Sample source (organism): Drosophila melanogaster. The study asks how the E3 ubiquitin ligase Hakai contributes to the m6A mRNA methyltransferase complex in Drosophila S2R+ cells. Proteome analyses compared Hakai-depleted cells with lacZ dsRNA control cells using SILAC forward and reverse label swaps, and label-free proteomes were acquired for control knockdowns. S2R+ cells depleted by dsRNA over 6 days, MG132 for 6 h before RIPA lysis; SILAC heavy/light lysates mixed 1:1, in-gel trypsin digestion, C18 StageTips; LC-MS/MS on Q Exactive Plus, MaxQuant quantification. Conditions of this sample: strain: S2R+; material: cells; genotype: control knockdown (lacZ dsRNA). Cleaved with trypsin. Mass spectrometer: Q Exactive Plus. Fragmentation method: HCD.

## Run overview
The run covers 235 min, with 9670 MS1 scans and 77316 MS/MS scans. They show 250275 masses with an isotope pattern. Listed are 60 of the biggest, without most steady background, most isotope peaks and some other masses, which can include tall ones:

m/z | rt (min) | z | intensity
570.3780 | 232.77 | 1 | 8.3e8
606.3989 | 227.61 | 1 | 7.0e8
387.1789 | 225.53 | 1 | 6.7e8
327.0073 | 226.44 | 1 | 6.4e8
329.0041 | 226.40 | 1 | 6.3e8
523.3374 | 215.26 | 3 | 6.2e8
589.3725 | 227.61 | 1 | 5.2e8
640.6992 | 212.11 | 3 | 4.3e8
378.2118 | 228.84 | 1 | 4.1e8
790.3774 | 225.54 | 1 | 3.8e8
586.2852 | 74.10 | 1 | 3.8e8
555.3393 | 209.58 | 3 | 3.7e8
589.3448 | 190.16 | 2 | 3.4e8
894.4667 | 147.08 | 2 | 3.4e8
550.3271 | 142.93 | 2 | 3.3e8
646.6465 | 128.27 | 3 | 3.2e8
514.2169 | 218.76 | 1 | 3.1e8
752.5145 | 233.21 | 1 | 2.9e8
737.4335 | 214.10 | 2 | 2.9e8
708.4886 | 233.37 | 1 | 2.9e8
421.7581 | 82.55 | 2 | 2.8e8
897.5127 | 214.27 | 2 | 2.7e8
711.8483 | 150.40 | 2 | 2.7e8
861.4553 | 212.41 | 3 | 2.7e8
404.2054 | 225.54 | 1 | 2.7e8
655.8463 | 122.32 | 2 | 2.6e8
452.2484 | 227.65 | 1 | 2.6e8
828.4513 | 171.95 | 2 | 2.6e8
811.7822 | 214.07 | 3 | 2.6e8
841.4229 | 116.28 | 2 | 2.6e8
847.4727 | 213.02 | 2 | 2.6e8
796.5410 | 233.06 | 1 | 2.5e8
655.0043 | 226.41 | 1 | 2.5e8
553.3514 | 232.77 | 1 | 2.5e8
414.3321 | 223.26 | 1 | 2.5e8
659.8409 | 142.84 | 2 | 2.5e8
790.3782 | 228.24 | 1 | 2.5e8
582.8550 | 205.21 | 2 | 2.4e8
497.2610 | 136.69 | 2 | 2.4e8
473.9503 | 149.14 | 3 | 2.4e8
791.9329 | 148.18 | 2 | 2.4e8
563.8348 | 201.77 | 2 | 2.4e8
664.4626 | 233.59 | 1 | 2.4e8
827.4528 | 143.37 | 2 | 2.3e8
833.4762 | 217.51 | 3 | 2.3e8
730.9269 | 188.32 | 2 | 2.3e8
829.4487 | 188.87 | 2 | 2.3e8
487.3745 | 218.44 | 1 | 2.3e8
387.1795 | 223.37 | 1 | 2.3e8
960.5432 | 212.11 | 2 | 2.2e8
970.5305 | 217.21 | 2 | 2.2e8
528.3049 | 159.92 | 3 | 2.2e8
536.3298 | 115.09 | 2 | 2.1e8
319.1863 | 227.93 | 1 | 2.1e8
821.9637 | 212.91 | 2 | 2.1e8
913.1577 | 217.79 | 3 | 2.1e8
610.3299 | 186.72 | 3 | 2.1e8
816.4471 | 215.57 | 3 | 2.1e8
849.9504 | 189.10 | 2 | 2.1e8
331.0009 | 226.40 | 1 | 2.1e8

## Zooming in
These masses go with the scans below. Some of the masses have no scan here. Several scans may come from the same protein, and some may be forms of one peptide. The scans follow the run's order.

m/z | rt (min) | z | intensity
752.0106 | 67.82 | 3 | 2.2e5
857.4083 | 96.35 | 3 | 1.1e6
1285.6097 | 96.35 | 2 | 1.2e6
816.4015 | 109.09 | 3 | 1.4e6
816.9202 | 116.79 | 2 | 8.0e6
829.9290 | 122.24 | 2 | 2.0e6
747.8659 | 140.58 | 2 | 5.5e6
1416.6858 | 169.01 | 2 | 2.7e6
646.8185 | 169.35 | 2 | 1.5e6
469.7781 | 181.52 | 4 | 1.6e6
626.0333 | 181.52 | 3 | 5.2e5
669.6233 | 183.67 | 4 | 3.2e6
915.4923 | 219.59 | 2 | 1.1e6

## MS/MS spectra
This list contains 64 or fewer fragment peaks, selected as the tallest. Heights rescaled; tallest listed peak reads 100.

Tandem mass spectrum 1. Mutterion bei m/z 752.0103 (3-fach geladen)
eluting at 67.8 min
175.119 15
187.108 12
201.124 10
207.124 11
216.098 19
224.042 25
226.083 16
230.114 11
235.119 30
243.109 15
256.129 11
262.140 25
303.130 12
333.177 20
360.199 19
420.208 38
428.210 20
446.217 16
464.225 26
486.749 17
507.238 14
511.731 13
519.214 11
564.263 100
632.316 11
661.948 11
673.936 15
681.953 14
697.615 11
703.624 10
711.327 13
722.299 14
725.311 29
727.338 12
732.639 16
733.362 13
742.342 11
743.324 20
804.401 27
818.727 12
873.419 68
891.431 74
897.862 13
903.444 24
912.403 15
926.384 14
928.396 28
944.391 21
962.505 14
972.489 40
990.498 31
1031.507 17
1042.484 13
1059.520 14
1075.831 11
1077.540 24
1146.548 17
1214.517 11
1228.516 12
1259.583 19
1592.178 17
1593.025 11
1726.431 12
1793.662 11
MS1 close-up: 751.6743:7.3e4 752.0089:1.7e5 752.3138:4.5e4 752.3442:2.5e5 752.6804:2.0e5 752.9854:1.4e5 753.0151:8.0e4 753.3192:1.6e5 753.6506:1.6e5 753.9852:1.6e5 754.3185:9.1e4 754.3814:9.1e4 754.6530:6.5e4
Explained peaks: nothing assigned
Rank 1: none found

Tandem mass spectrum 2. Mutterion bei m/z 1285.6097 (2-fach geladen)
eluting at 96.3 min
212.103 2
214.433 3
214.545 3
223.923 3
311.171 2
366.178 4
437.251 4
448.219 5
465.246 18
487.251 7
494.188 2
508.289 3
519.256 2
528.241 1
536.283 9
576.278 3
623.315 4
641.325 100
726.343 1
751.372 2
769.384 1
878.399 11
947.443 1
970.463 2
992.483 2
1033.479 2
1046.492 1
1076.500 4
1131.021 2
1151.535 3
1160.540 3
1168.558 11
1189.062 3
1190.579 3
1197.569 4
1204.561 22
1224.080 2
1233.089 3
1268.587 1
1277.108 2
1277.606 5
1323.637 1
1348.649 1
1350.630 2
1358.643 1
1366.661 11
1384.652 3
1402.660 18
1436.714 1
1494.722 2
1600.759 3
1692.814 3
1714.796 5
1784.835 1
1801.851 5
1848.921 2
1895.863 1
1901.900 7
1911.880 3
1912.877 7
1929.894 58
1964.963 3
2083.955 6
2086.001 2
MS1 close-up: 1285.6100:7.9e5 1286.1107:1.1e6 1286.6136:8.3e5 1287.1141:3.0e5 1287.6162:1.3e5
Explained peaks:
- 487.251: y5+
- 641.325: y7+ +PG
- 769.384: y8+ +Q
- 970.463: y10+ +NS
- 1168.558: y12+ +PT
- 1366.661: y14+ +PT
- 1494.722: y15+ +Q
- 1692.814: y17+ +PT
- 1848.921: y18+ +R
- 494.188: b4+
- 878.399: b7+ +IDR
- 1076.500: b9+ +PT
- 1204.561: b10+ +Q
- 1402.660: b12+ +PT
- 1600.759: b14+ +PT
- 1714.796: b15+ +N
- 1801.851: b16+ +S
- 1929.894: b17+ +Q
- 2083.955: b19+ +PG
- 1197.569: b22++ +PNV
- 1233.089: b23++ +A
- 623.315: y7-H2O+
- 751.372: y8-H2O+
- 1151.535: y12-NH3+
- 1348.649: y14-H2O+
- 1384.652: b12-H2O+
- 1911.880: b17-H2O+
- 1912.877: b17-NH3+
- 1033.479: b19-H2O++
- 1189.062: b22-NH3++
- 1224.080: b23-H2O++
- 1901.900: a17+
- 1277.108: precursor-NH3++
- 212.103: internal PN
- 311.171: internal PNV
- 366.178: internal PGPN
- 465.246: internal PGPNV
- 528.241: internal PTNSQ
- 536.283: internal PGPNVA
- 1277.606: precursor-NH3++ M+1
Rank 1: SYQDIDRPTQPTPTNSQPGPNVAS (confident, 99%)
From: FI19011p1 (Dmel\CG32638, Q8IR72)

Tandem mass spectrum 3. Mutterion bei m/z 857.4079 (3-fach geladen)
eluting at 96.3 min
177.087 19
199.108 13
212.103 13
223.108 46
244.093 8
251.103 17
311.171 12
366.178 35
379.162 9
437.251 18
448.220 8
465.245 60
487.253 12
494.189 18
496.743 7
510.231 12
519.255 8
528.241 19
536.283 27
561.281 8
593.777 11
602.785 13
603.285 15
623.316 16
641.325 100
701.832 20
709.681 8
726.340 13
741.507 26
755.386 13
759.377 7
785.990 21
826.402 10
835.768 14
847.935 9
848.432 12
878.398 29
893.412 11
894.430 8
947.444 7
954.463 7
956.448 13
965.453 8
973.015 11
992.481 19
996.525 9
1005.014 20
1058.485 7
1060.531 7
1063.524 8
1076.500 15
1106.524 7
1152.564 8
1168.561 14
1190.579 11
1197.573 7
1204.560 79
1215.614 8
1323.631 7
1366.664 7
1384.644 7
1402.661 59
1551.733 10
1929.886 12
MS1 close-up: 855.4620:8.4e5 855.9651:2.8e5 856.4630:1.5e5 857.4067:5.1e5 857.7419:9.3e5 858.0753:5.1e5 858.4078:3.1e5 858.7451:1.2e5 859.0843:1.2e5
The same neutral mass as scan 2, at another charge and at about the same time. The peaks in common include scan 2's b10+, b12+, b17+, b22++, y5+, y7+, y12+ and y14+.
Explained peaks:
- 177.087: y2+ +AS
- 487.253: y5+ +PNV
- 641.325: y7+ +PG
- 1168.561: y12+
- 1366.664: y14+ +PT
- 251.103: b2+ +SY
- 379.162: b3+ +Q
- 494.189: b4+ +D
- 878.398: b7+ +IDR
- 1076.500: b9+ +PT
- 1204.560: b10+ +Q
- 602.785: b10++
- 1402.661: b12+ +PT
- 701.832: b12++
- 1929.886: b17+
- 965.453: b17++
- 1197.573: b22++
- 623.316: y7-H2O+
- 1058.485: b9-H2O+
- 593.777: b10-H2O++
- 1384.644: b12-H2O+
- 956.448: b17-H2O++
- 223.108: a2+
- 199.108: internal PT
- 212.103: internal PN
- 244.093: internal QD
- 311.171: internal PNV
- 366.178: internal PGPN
- 465.245: internal PGPNV
- 528.241: internal PTNSQ
- 536.283: internal PGPNVA
- 603.285: b10++ M+1
Rank 1: SYQDIDRPTQPTPTNSQPGPNVAS (fairly confident, 90%)
From: FI19011p1 (Dmel\CG32638, Q8IR72)

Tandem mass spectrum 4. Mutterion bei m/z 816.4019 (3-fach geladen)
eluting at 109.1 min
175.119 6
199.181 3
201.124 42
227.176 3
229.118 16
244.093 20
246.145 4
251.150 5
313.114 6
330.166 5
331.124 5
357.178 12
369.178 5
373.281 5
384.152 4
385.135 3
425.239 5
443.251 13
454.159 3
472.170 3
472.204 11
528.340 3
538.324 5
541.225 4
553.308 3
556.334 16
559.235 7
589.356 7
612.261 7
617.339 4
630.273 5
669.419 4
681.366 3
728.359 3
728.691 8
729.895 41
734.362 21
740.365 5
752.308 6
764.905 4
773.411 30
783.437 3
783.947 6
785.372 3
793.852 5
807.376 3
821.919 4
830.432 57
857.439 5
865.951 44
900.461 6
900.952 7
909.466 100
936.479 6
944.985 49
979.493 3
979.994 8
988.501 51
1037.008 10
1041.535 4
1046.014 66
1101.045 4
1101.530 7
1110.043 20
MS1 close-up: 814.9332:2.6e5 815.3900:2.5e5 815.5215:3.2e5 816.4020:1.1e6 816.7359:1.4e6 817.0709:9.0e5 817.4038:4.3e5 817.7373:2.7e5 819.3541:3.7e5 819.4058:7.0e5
Explained peaks:
- 175.119: y1+ +R
- 553.308: y10++
- 617.339: y12++ +GA
- 681.366: y14++ +GA
- 729.895: y15++ +P
- 773.411: y16++ +S
- 830.432: y17++ +N
- 865.951: y18++ +A
- 909.466: y19++ +S
- 944.985: y20++ +A
- 988.501: y21++ +S
- 1046.014: y22++ +D
- 1110.043: y23++ +Q
- 740.365: y23+++
- 229.118: b2+ +DI
- 357.178: b3+ +Q
- 472.204: b4+ +D
- 559.235: b5+ +S
- 630.273: b6+ +A
- 821.919: y17-NH3++
- 857.439: y18-NH3++
- 900.461: y19-H2O++
- 900.952: y19-NH3++
- 936.479: y20-NH3++
- 979.493: y21-H2O++
- 979.994: y21-NH3++
- 1037.008: y22-H2O++
- 1101.045: y23-H2O++
- 1101.530: y23-NH3++
- 541.225: b5-H2O+
- 612.261: b6-H2O+
- 201.124: a2+
- 244.093: internal QD
- 313.114: internal QDS-H2O
- 331.124: internal QDS
Rank 1: DIQDSASANSPGAGAGTSVVSRPFR (confident, 99%)
From: Taiman, isoform G (tai, M9ND53)

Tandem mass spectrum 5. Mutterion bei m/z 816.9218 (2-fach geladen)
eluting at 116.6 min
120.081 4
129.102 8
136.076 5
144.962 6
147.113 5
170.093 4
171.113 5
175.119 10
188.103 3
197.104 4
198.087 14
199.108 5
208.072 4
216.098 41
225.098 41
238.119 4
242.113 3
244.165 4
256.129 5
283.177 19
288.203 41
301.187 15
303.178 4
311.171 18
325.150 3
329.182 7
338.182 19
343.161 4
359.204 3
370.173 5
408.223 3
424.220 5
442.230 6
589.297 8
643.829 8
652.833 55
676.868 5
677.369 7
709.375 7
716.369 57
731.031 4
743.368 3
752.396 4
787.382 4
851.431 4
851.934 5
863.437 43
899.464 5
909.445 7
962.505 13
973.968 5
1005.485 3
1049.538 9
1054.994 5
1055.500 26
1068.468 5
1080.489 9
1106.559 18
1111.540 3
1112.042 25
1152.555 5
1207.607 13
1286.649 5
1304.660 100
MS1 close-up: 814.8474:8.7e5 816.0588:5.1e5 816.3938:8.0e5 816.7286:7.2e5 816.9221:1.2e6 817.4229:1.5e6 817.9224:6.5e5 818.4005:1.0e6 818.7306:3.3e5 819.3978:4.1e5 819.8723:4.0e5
Explained peaks:
- 175.119: y1+ +R
- 303.178: y2+ +Q
- 716.369: y6+
- 863.437: y7+ +F
- 962.505: y8+ +V
- 1049.538: y9+ +S
- 1106.559: y10+ +G
- 1207.607: y11+ +T
- 1304.660: y12+ +P
- 652.833: y12++
- 709.375: y13++ +L
- 216.098: b3+ +GGT
- 329.182: b4+ +L
- 1286.649: y12-H2O+
- 643.829: y12-H2O++
- 198.087: b3-H2O+
- 311.171: b4-H2O+
- 408.223: b5-H2O+
- 752.396: b9-H2O+
- 899.464: b10-H2O+
- 188.103: a3+
- 301.187: a4+
- 171.113: internal PT-CO
- 199.108: internal PT
- 238.119: internal PTG-H2O
- 256.129: internal PTG
- 343.161: internal PTGS
- 442.230: internal PTGSV
- 589.297: internal PTGSVF
- 120.081: Imm-F
Rank 1: GGTLPTGSVFPTSQQR (confident, 99%)
From: FI19011p1 (Dmel\CG32638, Q8IR72)

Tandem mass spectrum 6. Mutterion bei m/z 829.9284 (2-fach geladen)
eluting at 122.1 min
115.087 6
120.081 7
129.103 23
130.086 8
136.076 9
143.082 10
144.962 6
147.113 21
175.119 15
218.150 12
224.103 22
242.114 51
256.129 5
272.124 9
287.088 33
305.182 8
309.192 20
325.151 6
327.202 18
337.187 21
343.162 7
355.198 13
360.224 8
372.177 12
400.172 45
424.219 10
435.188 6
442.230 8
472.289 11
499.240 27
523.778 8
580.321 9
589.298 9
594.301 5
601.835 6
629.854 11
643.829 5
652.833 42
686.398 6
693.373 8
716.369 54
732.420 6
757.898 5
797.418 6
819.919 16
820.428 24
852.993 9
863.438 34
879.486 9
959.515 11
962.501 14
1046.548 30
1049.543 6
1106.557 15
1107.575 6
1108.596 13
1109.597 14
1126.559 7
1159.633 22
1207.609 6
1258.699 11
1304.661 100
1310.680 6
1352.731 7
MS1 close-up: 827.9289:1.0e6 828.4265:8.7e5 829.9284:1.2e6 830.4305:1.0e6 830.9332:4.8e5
Against scan 5, this peptide measures about 26.01 Da heavier. Shared peaks include scan 5's y6+, y7+, y8+, y9+, y10+, y11+, y12+ and y12++. Shifted by that mass: that scan's b3+ to 242.114, b4+ to 355.198.
Explained peaks:
- 175.119: y1+ +R
- 716.369: y6+
- 863.438: y7+ +F
- 962.501: y8+ +V
- 1049.543: y9+ +S
- 1106.557: y10+ +G
- 1207.609: y11+ +T
- 1304.661: y12+ +P
- 652.833: y12++
- 242.114: b3+ +(+26)-GGT
- 355.198: b4+ +L
- 643.829: y12-H2O++
- 224.103: b3-H2O+
- 337.187: b4-H2O+
- 327.202: a4+
- 256.129: internal PTG
- 343.162: internal PTGS
- 442.230: internal PTGSV
- 589.298: internal PTGSVF
- 120.081: Imm-F
Rank 1: (+26)-GGTLPTGSVFPTSQQR (fairly confident, 85%)
From: FI19011p1 (Dmel\CG32638, Q8IR72)

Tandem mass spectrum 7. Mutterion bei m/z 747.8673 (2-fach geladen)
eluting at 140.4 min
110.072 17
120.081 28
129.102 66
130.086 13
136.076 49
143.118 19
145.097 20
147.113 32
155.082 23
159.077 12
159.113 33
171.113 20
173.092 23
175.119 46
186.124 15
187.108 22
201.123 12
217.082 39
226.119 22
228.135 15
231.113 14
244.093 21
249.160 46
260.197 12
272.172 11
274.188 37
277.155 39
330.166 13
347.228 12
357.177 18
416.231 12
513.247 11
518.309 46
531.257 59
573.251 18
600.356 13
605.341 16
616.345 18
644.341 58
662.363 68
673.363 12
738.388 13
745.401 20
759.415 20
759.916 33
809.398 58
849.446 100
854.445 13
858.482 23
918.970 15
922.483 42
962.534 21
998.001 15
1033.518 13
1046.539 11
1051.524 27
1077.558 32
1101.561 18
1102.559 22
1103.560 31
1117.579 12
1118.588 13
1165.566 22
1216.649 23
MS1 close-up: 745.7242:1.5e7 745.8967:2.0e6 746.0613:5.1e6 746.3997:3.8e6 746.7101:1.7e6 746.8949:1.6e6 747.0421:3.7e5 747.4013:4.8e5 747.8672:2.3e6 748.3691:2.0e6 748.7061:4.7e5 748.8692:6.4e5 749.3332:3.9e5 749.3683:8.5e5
Explained peaks:
- 175.119: y1+ +R
- 274.188: y2+ +V
- 518.309: y4+ +PF
- 605.341: y5+ +S
- 662.363: y6+ +G
- 809.398: y7+ +M(ox)
- 922.483: y8+ +L
- 1051.524: y9+ +E
- 1165.566: y10+ +N
- 217.082: b2+ +TD
- 330.166: b3+ +L
- 573.251: b5+ +NE
- 745.401: y7-CH4SO+
- 858.482: y8-CH4SO+
- 1033.518: y9-H2O+
- 357.177: internal LNE
- 120.081: Imm-F
Rank 1: TDLNELM(ox)GSPFVR (confident, 99%)
From: FI19011p1 (Dmel\CG32638, Q8IR72)

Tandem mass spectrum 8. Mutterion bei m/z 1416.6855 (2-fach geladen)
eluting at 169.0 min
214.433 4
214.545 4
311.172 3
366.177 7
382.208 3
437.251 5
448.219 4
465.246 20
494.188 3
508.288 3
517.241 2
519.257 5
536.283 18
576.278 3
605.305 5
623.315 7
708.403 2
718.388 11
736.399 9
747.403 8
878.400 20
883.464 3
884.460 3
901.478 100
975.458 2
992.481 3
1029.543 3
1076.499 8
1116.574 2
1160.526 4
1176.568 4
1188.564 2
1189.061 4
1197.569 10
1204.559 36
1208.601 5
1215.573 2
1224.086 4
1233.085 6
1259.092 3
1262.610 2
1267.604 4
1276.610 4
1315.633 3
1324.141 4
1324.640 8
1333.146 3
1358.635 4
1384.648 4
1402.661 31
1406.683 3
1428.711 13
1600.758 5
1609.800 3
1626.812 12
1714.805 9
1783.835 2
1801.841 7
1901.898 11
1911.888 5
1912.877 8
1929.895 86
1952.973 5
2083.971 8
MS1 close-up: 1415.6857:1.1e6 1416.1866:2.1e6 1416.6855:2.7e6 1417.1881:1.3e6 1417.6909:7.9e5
Explained peaks:
- 747.403: y7+
- 901.478: y9+ +PG
- 1029.543: y10+ +Q
- 1116.574: y11+ +S
- 1428.711: y14+ +PTN
- 1626.812: y16+ +PT
- 1952.973: y19+ +PTQ
- 494.188: b4+
- 878.400: b7+ +IDR
- 975.458: b8+ +P
- 1076.499: b9+ +T
- 1204.559: b10+ +Q
- 1402.661: b12+ +PT
- 1600.758: b14+ +PT
- 1714.805: b15+ +N
- 1801.841: b16+ +S
- 1929.895: b17+ +Q
- 2083.971: b19+ +PG
- 1197.569: b22++ +PNV
- 1233.085: b23++ +A
- 1276.610: b24++ +S
- 1333.146: b25++ +I
- 883.464: y9-H2O+
- 1384.648: b12-H2O+
- 1783.835: b16-H2O+
- 1911.888: b17-H2O+
- 1912.877: b17-NH3+
- 1188.564: b22-H2O++
- 1189.061: b22-NH3++
- 1224.086: b23-H2O++
- 1267.604: b24-H2O++
- 1324.141: b25-H2O++
- 1324.640: b25-NH3++
- 1176.568: a10+
- 1901.898: a17+
- 1406.683: precursor-H2O++
- 311.172: internal PNV
- 366.177: internal PGPN
- 382.208: internal PNVA
- 465.246: internal PGPNV
- 536.283: internal PGPNVA
- 884.460: y9-H2O+ M+1
Rank 1: SYQDIDRPTQPTPTNSQPGPNVASIF isolated at M+2 (confident, 99%)
From: FI19011p1 (Dmel\CG32638, Q8IR72)

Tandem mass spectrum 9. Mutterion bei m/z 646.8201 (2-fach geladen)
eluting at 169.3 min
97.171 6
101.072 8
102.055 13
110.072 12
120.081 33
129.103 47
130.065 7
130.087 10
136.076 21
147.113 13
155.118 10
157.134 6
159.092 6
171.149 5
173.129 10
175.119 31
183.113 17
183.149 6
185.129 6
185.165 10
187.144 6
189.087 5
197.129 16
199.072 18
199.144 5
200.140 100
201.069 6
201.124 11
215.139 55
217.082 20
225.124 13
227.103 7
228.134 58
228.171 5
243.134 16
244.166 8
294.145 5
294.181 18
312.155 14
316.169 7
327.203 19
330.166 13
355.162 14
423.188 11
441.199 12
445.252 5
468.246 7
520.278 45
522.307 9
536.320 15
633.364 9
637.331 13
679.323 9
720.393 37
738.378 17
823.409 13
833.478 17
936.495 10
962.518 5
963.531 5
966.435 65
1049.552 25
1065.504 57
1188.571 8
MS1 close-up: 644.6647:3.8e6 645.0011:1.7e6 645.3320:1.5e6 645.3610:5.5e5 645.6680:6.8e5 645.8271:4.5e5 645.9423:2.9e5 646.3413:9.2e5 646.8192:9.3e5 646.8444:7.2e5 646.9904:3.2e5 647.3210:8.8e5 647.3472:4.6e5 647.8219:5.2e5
Explained peaks:
- 175.119: y1+ +R
- 536.320: y4+ +LFT
- 738.378: y6+ +SD
- 966.435: y7+ +C(nem)
- 1065.504: y8+ +V
- 228.134: b2+ +NL
- 327.203: b3+ +V
- 200.140: a2+
- 120.081: Imm-F
Rank 1: NLVC(nem)SDLFTR (confident, 99%)
From: ATP-dependent RNA helicase me31b (me31B, P23128)

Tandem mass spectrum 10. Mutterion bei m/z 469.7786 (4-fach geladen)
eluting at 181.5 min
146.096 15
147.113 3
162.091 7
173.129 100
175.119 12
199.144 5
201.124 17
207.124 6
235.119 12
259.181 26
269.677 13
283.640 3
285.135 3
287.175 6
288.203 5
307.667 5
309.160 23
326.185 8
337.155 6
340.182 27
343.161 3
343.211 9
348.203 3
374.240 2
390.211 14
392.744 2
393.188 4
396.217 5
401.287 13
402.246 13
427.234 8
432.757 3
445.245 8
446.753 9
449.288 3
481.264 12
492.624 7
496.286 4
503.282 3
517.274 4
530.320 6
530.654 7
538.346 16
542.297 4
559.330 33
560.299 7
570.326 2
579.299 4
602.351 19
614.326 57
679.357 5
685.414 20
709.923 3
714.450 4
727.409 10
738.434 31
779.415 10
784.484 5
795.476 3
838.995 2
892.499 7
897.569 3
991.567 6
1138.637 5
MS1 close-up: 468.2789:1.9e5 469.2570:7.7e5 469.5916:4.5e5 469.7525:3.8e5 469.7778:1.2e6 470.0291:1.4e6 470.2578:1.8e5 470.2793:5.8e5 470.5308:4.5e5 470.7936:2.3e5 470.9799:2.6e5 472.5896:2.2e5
Explained peaks:
- 175.119: y1+ +R
- 288.203: y2+ +I
- 401.287: y3+ +L
- 538.346: y4+ +H
- 269.677: y4++
- 685.414: y5+ +F
- 343.211: y5++
- 784.484: y6+ +V
- 392.744: y6++
- 897.569: y7+ +I
- 449.288: y7++
- 709.923: y11++
- 738.434: y12++ +G
- 492.624: y12+++
- 530.320: y13+++ +L
- 559.330: y14+++ +S
- 201.124: b2+ +TV
- 432.757: b8++
- 481.264: b9-H2O++
- 173.129: a2+
- 285.135: internal FH
- 530.654: y13+++ M+1
Rank 1: TVSLGHRLDIVFHLIR (confident, 99%)
From: 26S proteasome non-ATPase regulatory subunit 6 (Rpn7, Q9V3G7)

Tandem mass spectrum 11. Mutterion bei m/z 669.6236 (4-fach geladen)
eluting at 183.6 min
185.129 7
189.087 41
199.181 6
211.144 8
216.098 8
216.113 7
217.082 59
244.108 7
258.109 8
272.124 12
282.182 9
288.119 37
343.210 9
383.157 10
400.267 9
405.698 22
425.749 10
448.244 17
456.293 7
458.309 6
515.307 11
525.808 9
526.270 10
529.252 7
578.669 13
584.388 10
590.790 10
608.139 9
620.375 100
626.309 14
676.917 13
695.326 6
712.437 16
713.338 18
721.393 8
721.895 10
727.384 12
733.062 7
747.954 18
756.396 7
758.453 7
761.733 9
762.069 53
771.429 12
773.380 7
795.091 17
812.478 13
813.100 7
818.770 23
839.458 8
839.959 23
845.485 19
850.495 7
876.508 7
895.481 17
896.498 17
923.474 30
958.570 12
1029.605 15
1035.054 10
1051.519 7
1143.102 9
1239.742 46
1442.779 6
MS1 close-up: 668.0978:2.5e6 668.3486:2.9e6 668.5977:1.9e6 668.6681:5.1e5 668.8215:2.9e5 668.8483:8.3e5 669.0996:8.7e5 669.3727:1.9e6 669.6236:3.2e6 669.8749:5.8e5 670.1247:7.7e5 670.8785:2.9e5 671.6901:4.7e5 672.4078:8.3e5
Explained peaks:
- 458.309: y4+
- 758.453: y7+ +GKD
- 845.485: y8+ +S
- 958.570: y9+ +L
- 1029.605: y10+ +A
- 515.307: y10++
- 1239.742: y12+ +PI
- 620.375: y12++
- 676.917: y13++ +I
- 712.437: y14++ +A
- 747.954: y15++ +A
- 812.478: y16++ +E
- 876.508: y17++ +Q
- 244.108: b2+ +GW
- 529.252: b4+ +ER
- 626.309: b5+ +P
- 713.338: b6+ +S
- 405.698: b7++ +P
- 923.474: b8+ +I
- 526.270: b9++ +Q
- 590.790: b10++ +E
- 695.326: b6-H2O+
- 216.113: a2+
- 895.481: a8+
- 185.129: internal AI
- 211.144: internal PI
- 258.109: internal QE
- 272.124: internal EAA
- 282.182: internal AIP
Rank 1: GWERPSPIQEAAIPIALSGKDVLAR isolated at M+1 (confident, 99%)
From: ATP-dependent RNA helicase me31b (me31B, P23128)

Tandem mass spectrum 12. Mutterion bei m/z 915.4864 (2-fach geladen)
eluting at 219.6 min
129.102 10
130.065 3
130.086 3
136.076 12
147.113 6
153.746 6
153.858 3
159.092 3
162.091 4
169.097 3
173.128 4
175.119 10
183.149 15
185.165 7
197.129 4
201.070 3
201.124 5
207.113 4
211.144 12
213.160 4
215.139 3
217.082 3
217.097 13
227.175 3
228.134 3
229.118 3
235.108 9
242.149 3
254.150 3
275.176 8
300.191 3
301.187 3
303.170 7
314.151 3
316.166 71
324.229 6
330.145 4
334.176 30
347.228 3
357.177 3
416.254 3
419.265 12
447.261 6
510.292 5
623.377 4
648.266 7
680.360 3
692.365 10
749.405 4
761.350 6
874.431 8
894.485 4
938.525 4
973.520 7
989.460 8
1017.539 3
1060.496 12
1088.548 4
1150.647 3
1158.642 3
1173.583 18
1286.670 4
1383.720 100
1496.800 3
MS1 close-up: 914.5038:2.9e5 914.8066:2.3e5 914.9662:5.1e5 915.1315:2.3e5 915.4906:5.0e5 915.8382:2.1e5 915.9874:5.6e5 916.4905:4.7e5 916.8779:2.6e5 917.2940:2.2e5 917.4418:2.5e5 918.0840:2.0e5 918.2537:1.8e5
Explained peaks:
- 147.113: y1+ +K
- 648.266: y5+
- 761.350: y6+ +L
- 874.431: y7+ +I
- 989.460: y8+ +D
- 1060.496: y9+ +A
- 1173.583: y10+ +L
- 1286.670: y11+ +I
- 1383.720: y12+ +P
- 692.365: y12++
- 1496.800: y13+ +I
- 235.108: b2+ +FS
- 334.176: b3+ +V
- 447.261: b4+ +I
- 129.102: y1-H2O+
- 130.086: y1-NH3+
- 201.124: y2-NH3+
- 217.097: b2-H2O+
- 316.166: b3-H2O+
- 207.113: a2+
- 419.265: a4+
- 183.149: internal IP-CO
- 185.165: internal VI-CO
- 211.144: internal IP
- 213.160: internal VI
- 227.175: internal IL
- 229.118: internal DI
- 300.191: internal SVI
- 324.229: internal IPI
- 510.292: internal PILAD
- 623.377: internal PILADI
Rank 1: FSVIPILADILSDC(nem)AK (confident, 99%)
From: V-type proton ATPase subunit H (VhaSFD, Q9V3J1)

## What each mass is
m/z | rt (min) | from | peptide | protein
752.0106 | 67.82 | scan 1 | no label | -
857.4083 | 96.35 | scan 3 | SYQDIDRPTQPTPTNSQPGPNVAS | FI19011p1 (Q8IR72)
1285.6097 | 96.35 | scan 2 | SYQDIDRPTQPTPTNSQPGPNVAS | FI19011p1 (Q8IR72)
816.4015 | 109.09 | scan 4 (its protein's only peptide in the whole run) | DIQDSASANSPGAGAGTSVVSRPFR | tai (rests on one peptide)
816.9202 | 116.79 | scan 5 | GGTLPTGSVFPTSQQR | FI19011p1 (Q8IR72)
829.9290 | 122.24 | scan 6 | (+26)-GGTLPTGSVFPTSQQR | FI19011p1 (Q8IR72)
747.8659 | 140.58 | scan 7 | TDLNELM(ox)GSPFVR | FI19011p1 (Q8IR72)
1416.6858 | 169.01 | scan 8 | SYQDIDRPTQPTPTNSQPGPNVASIF isolated at M+2 | FI19011p1 (Q8IR72)
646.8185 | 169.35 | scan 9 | NLVC(nem)SDLFTR | me31B
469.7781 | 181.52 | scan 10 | TVSLGHRLDIVFHLIR | Rpn7
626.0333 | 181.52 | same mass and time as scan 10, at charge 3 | TVSLGHRLDIVFHLIR | Rpn7
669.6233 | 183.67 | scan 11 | GWERPSPIQEAAIPIALSGKDVLAR isolated at M+1 | me31B
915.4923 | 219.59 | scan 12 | FSVIPILADILSDC(nem)AK | VhaSFD

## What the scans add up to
- Scans 2, 3, 5, 6, 7 and 8: 4 peptides of FI19011p1 (Dmel\CG32638, Q8IR72). These scans cover residues 2-14 and 118-159 of its 159 residues.
- Scans 9 and 11: 2 peptides of ATP-dependent RNA helicase me31b (me31B, P23128). These scans cover residues 77-101 and 348-357 of its 459 residues.